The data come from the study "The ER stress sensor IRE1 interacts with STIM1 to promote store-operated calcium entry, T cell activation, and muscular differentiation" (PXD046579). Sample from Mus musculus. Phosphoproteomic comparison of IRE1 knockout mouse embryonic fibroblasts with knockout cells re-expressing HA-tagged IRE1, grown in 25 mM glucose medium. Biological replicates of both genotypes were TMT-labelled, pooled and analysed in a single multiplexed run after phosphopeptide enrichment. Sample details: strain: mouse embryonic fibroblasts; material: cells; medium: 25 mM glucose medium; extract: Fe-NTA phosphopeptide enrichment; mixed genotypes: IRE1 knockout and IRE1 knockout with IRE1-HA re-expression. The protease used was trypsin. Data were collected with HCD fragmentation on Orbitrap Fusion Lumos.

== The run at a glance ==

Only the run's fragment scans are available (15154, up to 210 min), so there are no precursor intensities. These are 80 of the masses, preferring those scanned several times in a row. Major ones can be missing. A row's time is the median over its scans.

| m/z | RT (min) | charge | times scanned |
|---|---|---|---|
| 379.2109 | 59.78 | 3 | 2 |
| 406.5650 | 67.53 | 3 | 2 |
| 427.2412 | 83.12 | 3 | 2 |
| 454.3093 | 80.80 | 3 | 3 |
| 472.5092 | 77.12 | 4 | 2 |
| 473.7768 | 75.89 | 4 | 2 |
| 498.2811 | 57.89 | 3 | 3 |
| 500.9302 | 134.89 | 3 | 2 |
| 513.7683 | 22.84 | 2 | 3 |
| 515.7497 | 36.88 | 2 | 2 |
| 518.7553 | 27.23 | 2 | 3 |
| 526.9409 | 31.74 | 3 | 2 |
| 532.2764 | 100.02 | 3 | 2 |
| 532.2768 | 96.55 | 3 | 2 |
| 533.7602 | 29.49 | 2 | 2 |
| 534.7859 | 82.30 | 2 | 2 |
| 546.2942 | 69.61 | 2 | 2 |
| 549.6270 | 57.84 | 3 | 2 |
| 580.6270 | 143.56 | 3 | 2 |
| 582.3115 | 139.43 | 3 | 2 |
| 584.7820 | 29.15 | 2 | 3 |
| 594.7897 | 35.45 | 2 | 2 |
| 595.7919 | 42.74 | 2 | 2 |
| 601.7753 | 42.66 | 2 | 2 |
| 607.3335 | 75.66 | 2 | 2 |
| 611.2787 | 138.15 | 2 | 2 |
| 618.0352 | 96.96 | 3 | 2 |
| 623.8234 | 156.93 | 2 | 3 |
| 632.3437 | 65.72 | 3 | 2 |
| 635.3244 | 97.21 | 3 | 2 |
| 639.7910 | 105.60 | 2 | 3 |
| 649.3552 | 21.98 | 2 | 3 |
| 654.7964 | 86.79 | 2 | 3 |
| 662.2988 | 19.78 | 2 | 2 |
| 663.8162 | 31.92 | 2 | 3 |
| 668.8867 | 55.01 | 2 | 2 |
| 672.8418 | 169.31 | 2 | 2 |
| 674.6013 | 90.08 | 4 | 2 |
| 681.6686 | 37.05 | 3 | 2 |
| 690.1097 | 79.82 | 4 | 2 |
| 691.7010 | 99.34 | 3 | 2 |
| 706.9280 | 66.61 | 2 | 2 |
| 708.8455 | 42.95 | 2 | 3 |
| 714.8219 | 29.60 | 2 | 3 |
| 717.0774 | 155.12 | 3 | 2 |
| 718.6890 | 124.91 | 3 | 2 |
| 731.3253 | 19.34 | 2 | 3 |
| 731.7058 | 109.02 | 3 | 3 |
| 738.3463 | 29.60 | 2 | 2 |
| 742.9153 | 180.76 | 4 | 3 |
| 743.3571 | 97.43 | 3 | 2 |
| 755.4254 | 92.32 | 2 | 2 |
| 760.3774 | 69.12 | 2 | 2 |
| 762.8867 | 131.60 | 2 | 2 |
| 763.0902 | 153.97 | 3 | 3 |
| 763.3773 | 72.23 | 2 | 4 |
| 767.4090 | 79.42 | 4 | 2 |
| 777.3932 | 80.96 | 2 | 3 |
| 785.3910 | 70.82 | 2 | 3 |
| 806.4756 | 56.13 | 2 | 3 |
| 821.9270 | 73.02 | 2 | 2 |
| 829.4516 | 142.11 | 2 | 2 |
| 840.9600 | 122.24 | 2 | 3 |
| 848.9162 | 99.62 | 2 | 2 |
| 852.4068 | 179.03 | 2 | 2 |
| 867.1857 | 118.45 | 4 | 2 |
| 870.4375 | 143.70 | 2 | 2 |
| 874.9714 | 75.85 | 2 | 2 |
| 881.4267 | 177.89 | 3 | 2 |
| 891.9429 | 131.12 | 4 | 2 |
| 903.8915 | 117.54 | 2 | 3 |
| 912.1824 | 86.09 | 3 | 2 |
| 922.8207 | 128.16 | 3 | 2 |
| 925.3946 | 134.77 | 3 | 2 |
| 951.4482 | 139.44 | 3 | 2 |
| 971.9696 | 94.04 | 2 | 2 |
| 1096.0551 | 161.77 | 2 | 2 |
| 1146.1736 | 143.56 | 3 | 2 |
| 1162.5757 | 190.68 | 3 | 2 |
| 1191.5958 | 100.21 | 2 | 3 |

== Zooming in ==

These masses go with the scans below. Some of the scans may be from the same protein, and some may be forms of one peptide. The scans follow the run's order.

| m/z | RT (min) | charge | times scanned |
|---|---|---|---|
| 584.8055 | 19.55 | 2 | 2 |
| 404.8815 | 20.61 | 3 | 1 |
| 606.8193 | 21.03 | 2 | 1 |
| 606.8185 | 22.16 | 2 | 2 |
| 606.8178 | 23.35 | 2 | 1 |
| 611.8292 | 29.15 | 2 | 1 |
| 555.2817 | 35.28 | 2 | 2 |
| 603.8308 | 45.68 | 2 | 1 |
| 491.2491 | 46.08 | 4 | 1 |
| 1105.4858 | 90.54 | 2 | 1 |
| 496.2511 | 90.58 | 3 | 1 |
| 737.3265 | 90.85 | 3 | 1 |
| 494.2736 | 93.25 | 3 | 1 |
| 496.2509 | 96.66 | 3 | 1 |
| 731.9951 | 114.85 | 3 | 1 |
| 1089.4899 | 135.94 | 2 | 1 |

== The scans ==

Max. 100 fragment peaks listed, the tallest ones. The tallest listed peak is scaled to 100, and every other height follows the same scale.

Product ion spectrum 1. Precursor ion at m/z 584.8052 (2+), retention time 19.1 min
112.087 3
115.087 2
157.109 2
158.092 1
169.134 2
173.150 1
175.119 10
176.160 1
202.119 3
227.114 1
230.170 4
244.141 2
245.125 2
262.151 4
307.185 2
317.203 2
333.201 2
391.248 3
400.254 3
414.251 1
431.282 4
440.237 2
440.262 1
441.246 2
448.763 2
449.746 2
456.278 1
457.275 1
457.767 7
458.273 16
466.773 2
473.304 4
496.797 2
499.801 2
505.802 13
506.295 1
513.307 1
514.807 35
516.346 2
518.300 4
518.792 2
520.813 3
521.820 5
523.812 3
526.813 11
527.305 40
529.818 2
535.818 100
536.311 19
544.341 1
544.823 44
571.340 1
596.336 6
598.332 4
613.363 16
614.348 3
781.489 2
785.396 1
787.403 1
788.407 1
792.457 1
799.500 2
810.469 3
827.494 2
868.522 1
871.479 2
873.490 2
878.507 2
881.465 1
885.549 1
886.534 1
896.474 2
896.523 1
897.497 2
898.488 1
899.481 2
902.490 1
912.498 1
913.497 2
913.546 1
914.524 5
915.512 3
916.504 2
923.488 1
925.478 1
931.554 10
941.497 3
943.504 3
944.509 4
What each peak is: imm R-17 (112.087); y1-18 (157.109); y1-17 (158.092); y1 (175.119); cleaved tag (230.170); y2-18 (244.141); y2-17 (245.125); y2 (262.151); b4-98^2 (307.185); b1 (317.203); y4-18 (440.262); y4-17 (441.246); b7-98^2 (448.763); b2-17 (456.278); y4 (458.273); b2 (473.304); a3 (516.346); precursor-98^2 (535.818); b3 (544.341); y6-98 (598.332); b4-98 (613.363); b7-98 (896.523)
Assignment: (tmt)-SRAS(ph)PVSR
Confidence: 0.99

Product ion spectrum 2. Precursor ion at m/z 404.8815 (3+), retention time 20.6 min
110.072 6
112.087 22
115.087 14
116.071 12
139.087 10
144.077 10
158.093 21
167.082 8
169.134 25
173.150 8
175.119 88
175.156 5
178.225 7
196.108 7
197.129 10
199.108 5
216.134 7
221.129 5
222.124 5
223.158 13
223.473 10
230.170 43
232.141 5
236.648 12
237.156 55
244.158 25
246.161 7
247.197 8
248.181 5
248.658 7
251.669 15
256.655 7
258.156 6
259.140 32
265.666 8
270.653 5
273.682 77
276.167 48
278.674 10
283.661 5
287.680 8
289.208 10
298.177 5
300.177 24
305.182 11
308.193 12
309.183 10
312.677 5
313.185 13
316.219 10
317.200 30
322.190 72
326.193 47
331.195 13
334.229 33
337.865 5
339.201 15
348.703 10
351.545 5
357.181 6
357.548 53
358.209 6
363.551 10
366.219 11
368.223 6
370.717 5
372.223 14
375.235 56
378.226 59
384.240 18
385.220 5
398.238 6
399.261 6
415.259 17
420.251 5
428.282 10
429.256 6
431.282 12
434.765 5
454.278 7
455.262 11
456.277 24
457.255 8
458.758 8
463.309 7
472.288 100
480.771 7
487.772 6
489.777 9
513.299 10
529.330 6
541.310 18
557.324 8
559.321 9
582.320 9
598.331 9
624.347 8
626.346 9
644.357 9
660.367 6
What each peak is: imm R-17 (112.087); y1-17 (158.093); y1 (175.119); cleaved tag (230.170); y4^2 (236.648); b2^2 (237.156); y2-18 (258.156); y2-17 (259.140); y2 (276.167); b3-18^2 (278.674); b3^2 (287.680); a1 (289.208); int(PVT) (298.177); b1 (317.200); b4-98^2 (322.190); y3-17 (358.209); b5-98^2 (370.717); precursor-98^3 (372.223); y3 (375.235); b6-98^2 (420.251); y4-18 (454.278); y4-17 (455.262); b2-17 (456.277); y4 (472.288); y5-98 (541.310); b3-17 (557.324)
Assignment: (tmt)-SRTS(ph)PVTR
Confidence: 0.90
Also possible: (tmt)-SRT(ph)SPVTR (0.10)
The fragments leave the site open.

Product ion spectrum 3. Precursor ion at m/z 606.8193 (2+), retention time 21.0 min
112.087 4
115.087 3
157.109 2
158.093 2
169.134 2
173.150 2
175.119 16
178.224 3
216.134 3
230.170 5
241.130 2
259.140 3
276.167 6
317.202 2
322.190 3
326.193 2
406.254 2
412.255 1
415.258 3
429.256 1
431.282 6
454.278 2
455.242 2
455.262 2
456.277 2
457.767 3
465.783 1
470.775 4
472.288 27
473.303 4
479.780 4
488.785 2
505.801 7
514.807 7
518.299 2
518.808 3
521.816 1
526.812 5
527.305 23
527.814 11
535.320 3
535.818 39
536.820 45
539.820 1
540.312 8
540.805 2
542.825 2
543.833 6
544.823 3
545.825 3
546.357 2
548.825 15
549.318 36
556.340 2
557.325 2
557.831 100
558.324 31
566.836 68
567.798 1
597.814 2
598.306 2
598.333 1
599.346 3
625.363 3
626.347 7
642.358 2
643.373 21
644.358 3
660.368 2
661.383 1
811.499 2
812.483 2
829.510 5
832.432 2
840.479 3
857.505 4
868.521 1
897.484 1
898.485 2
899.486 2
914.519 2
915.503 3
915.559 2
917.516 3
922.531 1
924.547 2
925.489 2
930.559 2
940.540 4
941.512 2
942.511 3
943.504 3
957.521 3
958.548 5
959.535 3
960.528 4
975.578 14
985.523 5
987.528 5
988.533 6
Same neutral mass as scan 2, in a different charge state and at about the same time. Shared peaks include that scan's b1, y1, y2 and y4.
What each peak is: imm R-17 (112.087); y1-18 (157.109); y1-17 (158.093); y1 (175.119); cleaved tag (230.170); y2-17 (259.140); y2 (276.167); b1 (317.202); b4-98^2 (322.190); y4-18 (454.278); y4-17 (455.262); b2-17 (456.277); b7-98^2 (470.775); y4 (472.288); b2 (473.303); a3 (546.357); b3-18 (556.340); b3-17 (557.325); precursor-98^2 (557.831); precursor-18^2 (597.814); precursor-17^2 (598.306); y6-98 (642.358); b4-98 (643.373); b7-98 (940.540)
Assignment: (tmt)-SRTS(ph)PVTR
Confidence: 0.95

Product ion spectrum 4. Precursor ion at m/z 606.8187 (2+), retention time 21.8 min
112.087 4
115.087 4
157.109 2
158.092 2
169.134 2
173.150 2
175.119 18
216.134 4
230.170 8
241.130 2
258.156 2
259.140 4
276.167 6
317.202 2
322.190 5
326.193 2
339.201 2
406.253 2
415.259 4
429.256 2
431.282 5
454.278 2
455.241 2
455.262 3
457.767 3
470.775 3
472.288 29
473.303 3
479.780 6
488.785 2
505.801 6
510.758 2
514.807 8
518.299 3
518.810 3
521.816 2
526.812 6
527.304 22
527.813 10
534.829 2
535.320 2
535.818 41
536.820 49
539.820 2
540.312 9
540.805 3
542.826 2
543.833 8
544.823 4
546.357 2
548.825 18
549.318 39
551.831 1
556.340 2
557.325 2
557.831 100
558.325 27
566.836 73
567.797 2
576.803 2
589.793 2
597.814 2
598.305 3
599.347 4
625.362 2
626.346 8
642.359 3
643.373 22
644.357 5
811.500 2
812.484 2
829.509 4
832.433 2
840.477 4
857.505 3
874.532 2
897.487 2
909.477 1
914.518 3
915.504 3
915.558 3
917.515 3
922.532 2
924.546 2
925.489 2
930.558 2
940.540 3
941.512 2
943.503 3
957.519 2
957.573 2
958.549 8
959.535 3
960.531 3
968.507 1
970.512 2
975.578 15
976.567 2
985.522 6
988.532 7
The same neutral mass as scan 2, in a different charge state. Shared peaks include that scan's b1, y1, y2 and y4.
What each peak is: imm R-17 (112.087); y1-18 (157.109); y1-17 (158.092); y1 (175.119); cleaved tag (230.170); y2-18 (258.156); y2-17 (259.140); y2 (276.167); b1 (317.202); b4-98^2 (322.190); y4-18 (454.278); y4-17 (455.262); b7-98^2 (470.775); y4 (472.288); b2 (473.303); b7-18^2 (510.758); a3 (546.357); b3-18 (556.340); b3-17 (557.325); precursor-98^2 (557.831); precursor-18^2 (597.814); precursor-17^2 (598.305); y6-98 (642.359); b4-98 (643.373); b7-98 (940.540)
Assignment: (tmt)-SRTS(ph)PVTR
Confidence: 0.95

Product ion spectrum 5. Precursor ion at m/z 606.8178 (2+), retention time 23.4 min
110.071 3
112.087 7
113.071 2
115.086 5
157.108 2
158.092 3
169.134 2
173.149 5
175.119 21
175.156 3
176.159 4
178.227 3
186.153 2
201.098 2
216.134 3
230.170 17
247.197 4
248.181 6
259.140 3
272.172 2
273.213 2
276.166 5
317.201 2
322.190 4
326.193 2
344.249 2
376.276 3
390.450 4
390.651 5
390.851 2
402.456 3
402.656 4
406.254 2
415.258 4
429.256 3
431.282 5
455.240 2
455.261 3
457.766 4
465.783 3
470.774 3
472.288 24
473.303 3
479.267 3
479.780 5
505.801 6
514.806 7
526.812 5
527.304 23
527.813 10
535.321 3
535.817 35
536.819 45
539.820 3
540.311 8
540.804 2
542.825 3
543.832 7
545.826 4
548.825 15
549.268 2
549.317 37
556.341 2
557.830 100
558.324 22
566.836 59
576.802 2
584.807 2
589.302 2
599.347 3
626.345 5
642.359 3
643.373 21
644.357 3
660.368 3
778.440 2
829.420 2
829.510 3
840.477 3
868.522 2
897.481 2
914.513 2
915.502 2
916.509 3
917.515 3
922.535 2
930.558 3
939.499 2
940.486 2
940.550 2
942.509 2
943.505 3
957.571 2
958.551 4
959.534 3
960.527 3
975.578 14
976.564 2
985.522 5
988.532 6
Same neutral mass as scan 2, in a different charge state, but 3 min later. Shared peaks include scan 2's b1, y1, y2 and y4.
What each peak is: imm R-17 (112.087); y1-18 (157.108); y1-17 (158.092); y1 (175.119); cleaved tag (230.170); y2-17 (259.140); y2 (276.166); b1 (317.201); b4-98^2 (322.190); y4-17 (455.261); b7-98^2 (470.774); y4 (472.288); b2 (473.303); b3-18 (556.341); precursor-98^2 (557.830); y6-98 (642.359); b4-98 (643.373)
Assignment: (tmt)-SRTS(ph)PVTR
Confidence: 0.80
Also possible: (tmt)-SRT(ph)SPVTR (0.15)
The fragments leave the site open.

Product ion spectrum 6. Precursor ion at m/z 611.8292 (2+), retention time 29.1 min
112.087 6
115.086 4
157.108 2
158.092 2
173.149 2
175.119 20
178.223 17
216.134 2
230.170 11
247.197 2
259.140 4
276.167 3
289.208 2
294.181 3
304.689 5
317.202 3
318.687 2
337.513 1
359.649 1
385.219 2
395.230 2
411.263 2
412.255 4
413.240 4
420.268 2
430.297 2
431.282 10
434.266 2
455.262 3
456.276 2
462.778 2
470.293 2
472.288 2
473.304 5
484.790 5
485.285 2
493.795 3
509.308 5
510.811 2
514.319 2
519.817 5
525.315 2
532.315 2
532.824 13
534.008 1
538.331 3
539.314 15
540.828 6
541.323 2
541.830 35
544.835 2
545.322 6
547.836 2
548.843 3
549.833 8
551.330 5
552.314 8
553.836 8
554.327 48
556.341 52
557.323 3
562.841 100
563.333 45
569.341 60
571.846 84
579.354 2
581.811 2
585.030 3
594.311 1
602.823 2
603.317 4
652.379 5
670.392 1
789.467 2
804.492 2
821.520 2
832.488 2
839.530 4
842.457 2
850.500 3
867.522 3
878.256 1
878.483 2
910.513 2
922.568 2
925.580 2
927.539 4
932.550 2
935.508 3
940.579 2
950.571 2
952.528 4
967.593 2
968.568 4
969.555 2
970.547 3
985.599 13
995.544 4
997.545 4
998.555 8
What each peak is: imm R-17 (112.087); y1-18 (157.108); y1-17 (158.092); y1 (175.119); cleaved tag (230.170); y2-17 (259.140); y2 (276.167); a1 (289.208); int(PPV) (294.181); b1 (317.202); int(PPVT) (395.230); y4-17 (455.262); b2-17 (456.276); y4 (472.288); b2 (473.304); y5-18 (551.330); y5-17 (552.314); b3-98 (556.341); precursor-98^2 (562.841); y5 (569.341); precursor-18^2 (602.823); precursor-17^2 (603.317); y6-98 (652.379); b7-98 (950.571)
Assignment: (tmt)-SRT(ph)PPVTR
Confidence: 0.99

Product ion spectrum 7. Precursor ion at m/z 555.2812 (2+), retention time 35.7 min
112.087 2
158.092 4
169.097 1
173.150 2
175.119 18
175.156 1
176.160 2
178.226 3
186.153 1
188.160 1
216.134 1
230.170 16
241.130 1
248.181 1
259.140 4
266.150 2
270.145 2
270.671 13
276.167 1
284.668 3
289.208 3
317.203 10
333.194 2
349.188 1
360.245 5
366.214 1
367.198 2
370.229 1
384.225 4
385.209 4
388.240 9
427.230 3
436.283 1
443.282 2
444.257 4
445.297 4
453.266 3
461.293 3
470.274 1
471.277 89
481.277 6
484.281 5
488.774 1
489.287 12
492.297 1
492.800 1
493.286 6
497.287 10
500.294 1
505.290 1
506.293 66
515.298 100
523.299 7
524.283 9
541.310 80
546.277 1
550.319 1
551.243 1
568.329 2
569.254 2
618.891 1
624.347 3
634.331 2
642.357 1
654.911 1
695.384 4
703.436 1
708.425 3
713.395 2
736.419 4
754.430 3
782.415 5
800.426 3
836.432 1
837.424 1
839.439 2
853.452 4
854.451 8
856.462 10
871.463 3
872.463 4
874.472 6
What each peak is: imm R-17 (112.087); y1-17 (158.092); int(PA) (169.097); y1 (175.119); cleaved tag (230.170); y2-17 (259.140); int(PPA) (266.150); int(PAT) (270.145); y2 (276.167); a1 (289.208); b1 (317.203); a2 (360.245); int(PPAT) (367.198); b2-18 (370.229); b2 (388.240); y4-17 (427.230); y4 (444.257); b3-98 (471.277); precursor-98^2 (506.293); y5-18 (523.299); y5-17 (524.283); y5 (541.310); precursor-18^2 (546.277); b3-18 (551.243); b4-98 (568.329); b3 (569.254); y6-98 (624.347); y7-98 (695.384); b6-98 (736.419)
Assignment: (tmt)-SAT(ph)PPATR
Confidence: 0.90
Also possible: (tmt)-S(ph)ATPPATR (0.10)
The fragments leave the site open.

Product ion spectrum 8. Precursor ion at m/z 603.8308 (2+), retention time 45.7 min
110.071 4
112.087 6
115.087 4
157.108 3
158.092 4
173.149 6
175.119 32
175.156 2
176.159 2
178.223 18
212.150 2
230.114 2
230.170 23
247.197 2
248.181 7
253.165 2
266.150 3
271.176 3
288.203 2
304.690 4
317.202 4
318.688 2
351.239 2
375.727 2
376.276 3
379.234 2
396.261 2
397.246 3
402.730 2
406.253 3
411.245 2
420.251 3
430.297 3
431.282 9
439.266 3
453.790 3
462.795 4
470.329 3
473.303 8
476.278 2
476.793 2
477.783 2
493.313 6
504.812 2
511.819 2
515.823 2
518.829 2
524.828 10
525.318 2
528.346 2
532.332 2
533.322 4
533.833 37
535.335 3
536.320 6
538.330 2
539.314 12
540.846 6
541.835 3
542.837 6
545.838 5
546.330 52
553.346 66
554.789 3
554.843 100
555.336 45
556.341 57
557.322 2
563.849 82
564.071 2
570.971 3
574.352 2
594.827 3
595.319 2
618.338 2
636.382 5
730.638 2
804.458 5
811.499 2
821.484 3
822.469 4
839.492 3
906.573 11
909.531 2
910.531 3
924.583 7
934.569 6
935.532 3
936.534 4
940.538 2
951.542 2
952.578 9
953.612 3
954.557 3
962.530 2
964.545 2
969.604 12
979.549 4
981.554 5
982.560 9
What each peak is: imm R-17 (112.087); y1-18 (157.108); y1-17 (158.092); y1 (175.119); cleaved tag (230.170); int(PPA) (266.150); y2-17 (271.176); y2 (288.203); b1 (317.202); b5-98^2 (375.727); int(PPAI) (379.234); b6-98^2 (411.245); y4-17 (439.266); b2 (473.303); y5-17 (536.320); y5 (553.346); precursor-98^2 (554.843); b3-98 (556.341); precursor-18^2 (594.827); precursor-17^2 (595.319); y6-98 (636.382); b6-98 (821.484); b7-98 (934.569)
Assignment: (tmt)-SRT(ph)PPAIR
Confidence: 0.99

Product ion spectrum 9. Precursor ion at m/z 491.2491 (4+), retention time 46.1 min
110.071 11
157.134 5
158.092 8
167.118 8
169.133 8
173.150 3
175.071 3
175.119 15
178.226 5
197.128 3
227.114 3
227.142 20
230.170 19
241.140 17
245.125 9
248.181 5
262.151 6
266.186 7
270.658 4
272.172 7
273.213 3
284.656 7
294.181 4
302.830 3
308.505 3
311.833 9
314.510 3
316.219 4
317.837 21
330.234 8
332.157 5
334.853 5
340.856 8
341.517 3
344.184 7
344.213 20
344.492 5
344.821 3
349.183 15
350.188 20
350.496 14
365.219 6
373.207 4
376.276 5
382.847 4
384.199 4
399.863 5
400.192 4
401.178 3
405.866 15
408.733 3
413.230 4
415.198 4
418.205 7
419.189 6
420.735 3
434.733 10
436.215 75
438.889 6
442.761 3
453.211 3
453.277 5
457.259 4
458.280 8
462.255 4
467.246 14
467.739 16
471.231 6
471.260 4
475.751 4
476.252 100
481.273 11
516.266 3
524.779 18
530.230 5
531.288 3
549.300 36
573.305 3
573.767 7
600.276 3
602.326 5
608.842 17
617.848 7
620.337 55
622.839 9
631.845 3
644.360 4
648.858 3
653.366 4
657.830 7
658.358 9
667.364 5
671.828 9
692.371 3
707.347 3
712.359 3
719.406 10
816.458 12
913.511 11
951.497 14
What each peak is: imm H (110.071); y1-17 (158.092); int(PV-28) (169.133); int(SS) (175.071); y1 (175.119); int(PV) (197.128); cleaved tag (230.170); b2^2 (241.140); y2-17 (245.125); y2 (262.151); b3^2 (284.656); int(PPV) (294.181); a1 (316.219); y3-17 (332.157); b1 (344.213); y3 (349.183); b7^3 (350.496); int(PPVA) (365.219); b8^3 (382.847); y8^2 (408.733); b9^3 (415.198); y4-18 (418.205); y4-17 (419.189); b6^2 (434.733); y4 (436.215); a2 (453.277); y9^2 (457.259); b7-98^2 (476.252); b2 (481.273); b8-98^2 (524.779); y5-18 (531.288); y5 (549.300); b9-98^2 (573.305); b8^2 (573.767); y6-18 (602.326); y6 (620.337); b10-98^2 (622.839); y13-98^2 (648.858); b11-98^2 (658.358); b10^2 (671.828); y14-98^2 (692.371); b11^2 (707.347); b5 (712.359); y7 (719.406); y8 (816.458); y9 (913.511); b7-98 (951.497)
Assignment: (tmt)-NHSGSRT(ph)PPVALSSSR
Confidence: 0.98

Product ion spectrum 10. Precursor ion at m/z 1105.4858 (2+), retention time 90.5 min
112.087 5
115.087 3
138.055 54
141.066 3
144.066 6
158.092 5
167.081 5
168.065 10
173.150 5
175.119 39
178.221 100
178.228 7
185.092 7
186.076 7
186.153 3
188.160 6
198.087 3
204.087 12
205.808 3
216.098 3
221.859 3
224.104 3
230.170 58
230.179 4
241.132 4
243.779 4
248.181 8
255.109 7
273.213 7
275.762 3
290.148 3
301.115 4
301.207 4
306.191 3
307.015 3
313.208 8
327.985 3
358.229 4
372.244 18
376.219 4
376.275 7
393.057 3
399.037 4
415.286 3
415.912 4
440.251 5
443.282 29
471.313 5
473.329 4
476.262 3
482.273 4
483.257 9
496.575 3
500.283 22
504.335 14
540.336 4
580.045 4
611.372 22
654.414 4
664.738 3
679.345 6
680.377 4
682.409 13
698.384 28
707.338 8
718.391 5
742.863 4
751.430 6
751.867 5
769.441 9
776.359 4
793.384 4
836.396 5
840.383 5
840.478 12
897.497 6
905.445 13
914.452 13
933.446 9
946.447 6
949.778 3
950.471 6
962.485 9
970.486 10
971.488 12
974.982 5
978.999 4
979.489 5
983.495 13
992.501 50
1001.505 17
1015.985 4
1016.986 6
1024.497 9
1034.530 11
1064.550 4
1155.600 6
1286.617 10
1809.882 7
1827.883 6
What each peak is: imm R-17 (112.087); y1-17 (158.092); y1 (175.119); cleaved tag (230.170); y2 (290.148); y4-18 (482.273); y4-17 (483.257); y4 (500.283); y6-18 (680.377); y6 (698.384); b4-64 (707.338); y8-98 (914.452); b6-64 (950.471)
Assignment: (tmt)-M(ox)SC(cam)FSRPSM(ox)S(ph)PTPLDR
Confidence: 0.65
Also possible: (tmt)-M(ox)SC(cam)FSRPS(ph)M(ox)SPTPLDR (0.10); (tmt)-M(ox)SC(cam)FS(ph)RPSM(ox)SPTPLDR (0.05)
The fragments leave the site open.

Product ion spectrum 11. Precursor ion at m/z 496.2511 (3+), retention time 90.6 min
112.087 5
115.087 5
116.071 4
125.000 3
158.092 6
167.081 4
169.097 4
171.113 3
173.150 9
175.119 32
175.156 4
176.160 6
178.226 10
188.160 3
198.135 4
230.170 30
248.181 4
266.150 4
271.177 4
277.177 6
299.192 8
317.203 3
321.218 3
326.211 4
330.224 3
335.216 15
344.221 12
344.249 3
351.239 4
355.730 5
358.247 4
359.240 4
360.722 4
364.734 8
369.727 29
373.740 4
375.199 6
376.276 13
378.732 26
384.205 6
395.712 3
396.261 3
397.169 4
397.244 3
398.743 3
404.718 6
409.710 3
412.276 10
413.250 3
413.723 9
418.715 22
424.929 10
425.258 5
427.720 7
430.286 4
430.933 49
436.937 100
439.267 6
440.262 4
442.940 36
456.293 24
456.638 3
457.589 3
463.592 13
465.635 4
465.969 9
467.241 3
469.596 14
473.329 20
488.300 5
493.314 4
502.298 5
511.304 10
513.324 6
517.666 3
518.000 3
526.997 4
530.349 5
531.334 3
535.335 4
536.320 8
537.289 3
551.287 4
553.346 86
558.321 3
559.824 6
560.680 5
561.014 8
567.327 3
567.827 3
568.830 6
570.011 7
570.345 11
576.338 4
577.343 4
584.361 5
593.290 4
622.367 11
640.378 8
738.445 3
What each peak is: imm R-17 (112.087); y1-17 (158.092); y1 (175.119); cleaved tag (230.170); int(PPA) (266.150); y2-17 (271.177); y5^2 (277.177); b4-98^2 (335.216); y3 (359.240); b4-18^2 (375.199); b4^2 (384.205); b1 (397.169); b2-98 (412.276); b5-98^2 (418.715); y4-17 (439.267); y8-98^2 (440.262); y4 (456.293); precursor-98^3 (463.592); b6-98^2 (467.241); b3-98 (513.324); y5-17 (536.320); b8-98^2 (551.287); y5 (553.346); b3-18 (593.290); y6-98 (622.367)
Assignment: (tmt)-S(ph)LTRS(ph)PPAIR
Confidence: 0.75
Also possible: (tmt)-SLT(ph)RS(ph)PPAIR (0.20)
The fragments leave the site open.

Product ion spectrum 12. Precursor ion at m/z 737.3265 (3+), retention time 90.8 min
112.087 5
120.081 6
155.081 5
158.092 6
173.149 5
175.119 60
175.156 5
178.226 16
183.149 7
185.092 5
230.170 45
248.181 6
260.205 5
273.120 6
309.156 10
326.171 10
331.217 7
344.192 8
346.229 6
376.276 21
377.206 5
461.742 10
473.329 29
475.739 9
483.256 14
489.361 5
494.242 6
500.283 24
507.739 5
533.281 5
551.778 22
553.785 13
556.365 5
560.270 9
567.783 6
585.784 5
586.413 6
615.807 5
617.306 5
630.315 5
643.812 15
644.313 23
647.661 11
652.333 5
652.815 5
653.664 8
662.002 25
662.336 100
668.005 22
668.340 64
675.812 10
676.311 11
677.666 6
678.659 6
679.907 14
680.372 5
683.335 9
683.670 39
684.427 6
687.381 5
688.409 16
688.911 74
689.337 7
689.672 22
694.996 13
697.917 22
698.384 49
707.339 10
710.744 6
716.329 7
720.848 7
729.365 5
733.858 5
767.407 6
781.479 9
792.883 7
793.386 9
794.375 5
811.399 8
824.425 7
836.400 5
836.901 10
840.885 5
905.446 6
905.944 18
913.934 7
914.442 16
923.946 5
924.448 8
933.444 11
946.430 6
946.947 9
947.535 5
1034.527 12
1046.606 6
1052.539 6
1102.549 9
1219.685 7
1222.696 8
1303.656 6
What each peak is: imm R-17 (112.087); imm F (120.081); y1-17 (158.092); y1 (175.119); cleaved tag (230.170); y2-17 (273.120); b1 (377.206); y4-17 (483.256); y4 (500.283); b6^2 (507.739); b3-64 (560.270); y6-18 (680.372); y6 (698.384); b4-64 (707.339); y7-98 (767.407); b5-64 (794.375); y8-98 (914.442)
Assignment: (tmt)-M(ox)SC(cam)FSRPSM(ox)S(ph)PTPLDR
Confidence: 0.90

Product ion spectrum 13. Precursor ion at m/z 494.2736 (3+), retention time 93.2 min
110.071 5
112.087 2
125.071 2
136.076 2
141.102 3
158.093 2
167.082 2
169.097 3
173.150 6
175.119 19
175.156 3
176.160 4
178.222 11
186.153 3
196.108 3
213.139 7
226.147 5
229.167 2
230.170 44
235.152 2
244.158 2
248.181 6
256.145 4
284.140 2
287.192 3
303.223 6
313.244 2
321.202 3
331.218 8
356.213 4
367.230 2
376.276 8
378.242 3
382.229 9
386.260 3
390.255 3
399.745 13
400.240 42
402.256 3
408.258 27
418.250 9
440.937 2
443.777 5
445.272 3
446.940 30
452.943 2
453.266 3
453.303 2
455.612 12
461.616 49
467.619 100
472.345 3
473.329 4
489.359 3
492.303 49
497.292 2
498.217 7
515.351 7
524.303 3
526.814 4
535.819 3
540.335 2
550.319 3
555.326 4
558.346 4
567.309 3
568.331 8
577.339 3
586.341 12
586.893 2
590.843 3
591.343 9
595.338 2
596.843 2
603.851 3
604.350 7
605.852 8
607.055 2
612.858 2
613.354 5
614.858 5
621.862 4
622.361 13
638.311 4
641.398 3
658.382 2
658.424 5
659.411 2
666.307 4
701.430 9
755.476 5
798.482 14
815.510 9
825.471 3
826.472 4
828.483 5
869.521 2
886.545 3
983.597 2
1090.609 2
What each peak is: imm R-17 (112.087); y1-17 (158.093); y1 (175.119); cleaved tag (230.170); a1 (303.223); b1 (331.218); y4-17^2 (399.745); b2-98 (400.240); y4^2 (408.258); y5^2 (443.777); precursor-98^3 (461.616); y6^2 (492.303); b3-98 (497.292); b2 (498.217); y2-17 (515.351); y7-98^2 (526.814); b4-98 (568.331); a4 (638.311); int(PWK(tmt)) (641.398); b4 (666.307); y3-17 (701.430); y4-17 (798.482); y4 (815.510); y5-17 (869.521); y5 (886.545); y6 (983.597)
Assignment: (tmt)-TS(ph)PAPWK(tmt)R
Confidence: 0.99

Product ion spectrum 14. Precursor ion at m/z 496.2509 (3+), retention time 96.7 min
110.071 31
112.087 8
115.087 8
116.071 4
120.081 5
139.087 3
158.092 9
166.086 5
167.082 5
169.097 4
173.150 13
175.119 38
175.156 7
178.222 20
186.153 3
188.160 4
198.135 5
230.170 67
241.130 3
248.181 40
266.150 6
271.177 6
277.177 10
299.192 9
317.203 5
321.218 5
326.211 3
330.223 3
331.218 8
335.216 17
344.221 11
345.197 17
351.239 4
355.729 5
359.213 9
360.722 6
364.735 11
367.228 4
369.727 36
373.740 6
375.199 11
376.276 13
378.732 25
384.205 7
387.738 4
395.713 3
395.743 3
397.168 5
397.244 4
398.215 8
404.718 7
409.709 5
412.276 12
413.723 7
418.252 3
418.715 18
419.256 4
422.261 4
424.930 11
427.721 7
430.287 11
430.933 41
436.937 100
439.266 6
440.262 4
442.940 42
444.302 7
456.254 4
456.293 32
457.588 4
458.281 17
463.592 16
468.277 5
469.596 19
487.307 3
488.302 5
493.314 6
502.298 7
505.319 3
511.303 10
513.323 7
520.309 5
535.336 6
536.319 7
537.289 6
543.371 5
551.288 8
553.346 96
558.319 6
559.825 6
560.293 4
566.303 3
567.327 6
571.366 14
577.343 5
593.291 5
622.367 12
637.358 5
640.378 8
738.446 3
What each peak is: imm R-17 (112.087); y1-17 (158.092); y1 (175.119); cleaved tag (230.170); int(PPA) (266.150); y2-17 (271.177); y5^2 (277.177); b4-98^2 (335.216); b4-18^2 (375.199); b4^2 (384.205); b1 (397.168); b2-98 (412.276); b5-98^2 (418.715); y4-17 (439.266); y8-98^2 (440.262); y4 (456.293); precursor-98^3 (463.592); b3-98 (513.323); y5-17 (536.319); b8-98^2 (551.288); y5 (553.346); b3-18 (593.291); y6-98 (622.367)
Assignment: (tmt)-S(ph)LTRS(ph)PPAIR
Confidence: 0.70
Also possible: (tmt)-SLT(ph)RS(ph)PPAIR (0.30)
The fragments leave the site open.

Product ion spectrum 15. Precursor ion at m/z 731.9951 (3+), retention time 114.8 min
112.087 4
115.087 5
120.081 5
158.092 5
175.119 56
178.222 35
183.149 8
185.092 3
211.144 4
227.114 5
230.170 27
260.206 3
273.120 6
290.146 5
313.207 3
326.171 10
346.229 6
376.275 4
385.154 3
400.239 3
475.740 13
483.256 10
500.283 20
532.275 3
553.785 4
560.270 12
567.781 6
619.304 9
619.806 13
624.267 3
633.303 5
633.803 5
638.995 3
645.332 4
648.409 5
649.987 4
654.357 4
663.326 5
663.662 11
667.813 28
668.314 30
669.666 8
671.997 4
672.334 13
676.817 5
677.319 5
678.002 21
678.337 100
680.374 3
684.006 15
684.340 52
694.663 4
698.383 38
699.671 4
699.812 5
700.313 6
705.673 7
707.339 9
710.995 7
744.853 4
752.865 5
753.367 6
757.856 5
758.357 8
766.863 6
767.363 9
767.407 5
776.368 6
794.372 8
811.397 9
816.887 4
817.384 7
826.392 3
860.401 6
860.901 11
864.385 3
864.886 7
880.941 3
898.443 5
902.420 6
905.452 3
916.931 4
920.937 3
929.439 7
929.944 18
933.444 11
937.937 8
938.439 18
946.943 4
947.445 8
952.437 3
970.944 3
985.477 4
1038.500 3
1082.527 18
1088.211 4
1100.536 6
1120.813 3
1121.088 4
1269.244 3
Compared with scan 12, the neutral mass is about 15.99 Da lighter. The peaks in common include scan 12's y1, y4 and y6.
What each peak is: imm R-17 (112.087); imm F (120.081); y1-17 (158.092); y1 (175.119); cleaved tag (230.170); y2-17 (273.120); y2 (290.146); int(PLD) (326.171); b2-64 (400.239); y4-17 (483.256); y4 (500.283); b3-64 (560.270); b3 (624.267); y6-18 (680.374); y6 (698.383); b10-98^2 (699.812); b10-98^2 M+1 (700.313); b4-64 (707.339); y7-98 (767.407); b5-64 (794.372); y14-98^2 (816.887); y14-98^2 M+1 (817.384); y15-98^2 (860.401); y15-98^2 M+1 (860.901); y8-98 (898.443); y9-98 (985.477); y10-98 (1082.527)
Assignment: (tmt)-M(ox)SC(cam)FSRPSMS(ph)PTPLDR
Confidence: 0.98

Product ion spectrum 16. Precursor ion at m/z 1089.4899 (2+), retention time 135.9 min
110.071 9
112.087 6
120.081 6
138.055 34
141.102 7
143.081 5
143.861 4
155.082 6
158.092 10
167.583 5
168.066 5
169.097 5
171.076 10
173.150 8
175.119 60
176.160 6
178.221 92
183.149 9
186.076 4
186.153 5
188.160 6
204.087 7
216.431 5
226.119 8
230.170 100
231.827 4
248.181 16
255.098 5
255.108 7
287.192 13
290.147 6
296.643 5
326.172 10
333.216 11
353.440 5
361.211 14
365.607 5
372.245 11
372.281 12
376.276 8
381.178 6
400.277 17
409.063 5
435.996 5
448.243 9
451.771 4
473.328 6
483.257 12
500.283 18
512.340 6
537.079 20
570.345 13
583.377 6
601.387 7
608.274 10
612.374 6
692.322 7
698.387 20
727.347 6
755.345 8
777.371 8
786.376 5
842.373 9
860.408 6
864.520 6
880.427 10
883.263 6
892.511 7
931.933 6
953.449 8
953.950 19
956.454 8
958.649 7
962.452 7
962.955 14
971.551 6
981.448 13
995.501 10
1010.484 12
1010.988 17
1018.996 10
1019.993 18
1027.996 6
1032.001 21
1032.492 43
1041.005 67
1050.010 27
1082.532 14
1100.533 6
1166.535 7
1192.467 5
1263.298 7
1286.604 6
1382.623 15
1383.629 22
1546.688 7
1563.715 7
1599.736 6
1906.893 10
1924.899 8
Relative to scan 15, the neutral mass is about 16.00 Da lighter. The peaks in common include scan 15's y1, y2, y4 and y6. Shifted by that mass: scan 15's b3 to 608.274.
What each peak is: imm R-17 (112.087); imm F (120.081); y1-17 (158.092); y1 (175.119); cleaved tag (230.170); y2 (290.147); int(PLD) (326.172); a1 (333.216); b1 (361.211); b2 (448.243); y4-17 (483.257); y4 (500.283); b3 (608.274); y6 (698.387); a4 (727.347); b4 (755.345); b5 (842.373); y15-98^2 (860.408); b15-98^2 (953.449); b6-17 (981.448); y10-98 (1082.532); b10-98 (1382.623); b10-98 M+1 (1383.629)
Assignment: (tmt)-MSC(cam)FSRPSMS(ph)PTPLDR
Confidence: 0.80
Also possible: (tmt)-MSC(cam)FSRPS(ph)MSPTPLDR (0.15)
The fragments leave the site open.

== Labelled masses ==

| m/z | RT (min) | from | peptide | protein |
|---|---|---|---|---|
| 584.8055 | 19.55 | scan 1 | (tmt)-SRAS(ph)PVSR | Srrm2 |
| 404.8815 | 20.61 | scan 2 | (tmt)-SRTS(ph)PVTR (site uncertain) | Srrm2 |
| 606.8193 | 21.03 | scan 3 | (tmt)-SRTS(ph)PVTR | Srrm2 |
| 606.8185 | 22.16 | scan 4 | (tmt)-SRTS(ph)PVTR | Srrm2 |
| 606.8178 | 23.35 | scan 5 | (tmt)-SRTS(ph)PVTR (site uncertain) | Srrm2 |
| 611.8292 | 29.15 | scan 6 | (tmt)-SRT(ph)PPVTR | Srrm2 |
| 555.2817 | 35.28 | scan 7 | (tmt)-SAT(ph)PPATR (site uncertain) | Srrm2 |
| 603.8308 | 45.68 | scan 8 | (tmt)-SRT(ph)PPAIR | Srrm2 |
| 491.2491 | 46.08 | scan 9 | (tmt)-NHSGSRT(ph)PPVALSSSR | Srrm2 |
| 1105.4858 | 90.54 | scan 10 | (tmt)-M(ox)SC(cam)FSRPSM(ox)S(ph)PTPLDR (site uncertain) | Srrm2 |
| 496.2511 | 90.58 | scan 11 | (tmt)-S(ph)LTRS(ph)PPAIR (site uncertain) | Srrm2 |
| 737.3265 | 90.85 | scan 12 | (tmt)-M(ox)SC(cam)FSRPSM(ox)S(ph)PTPLDR | Srrm2 |
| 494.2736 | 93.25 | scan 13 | (tmt)-TS(ph)PAPWK(tmt)R | Srrm2 |
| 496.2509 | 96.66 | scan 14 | (tmt)-S(ph)LTRS(ph)PPAIR (site uncertain) | Srrm2 |
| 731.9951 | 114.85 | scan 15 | (tmt)-M(ox)SC(cam)FSRPSMS(ph)PTPLDR | Srrm2 |
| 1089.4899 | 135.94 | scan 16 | (tmt)-MSC(cam)FSRPSMS(ph)PTPLDR (site uncertain) | Srrm2 |

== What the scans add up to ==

- Scans 1, 2, 3, 4, 5, 6, 7, 8, 9, 10, 11, 12, 13, 14, 15 and 16: 9 peptides of Serine/arginine repetitive matrix protein 2 (Srrm2, Q8BTI8). These scans cover residues 1812-1819, 1866-1873, 1878-1885, 1924-1931, 1972-1979, 2019-2028 and 2042-2081 of its 2703 residues.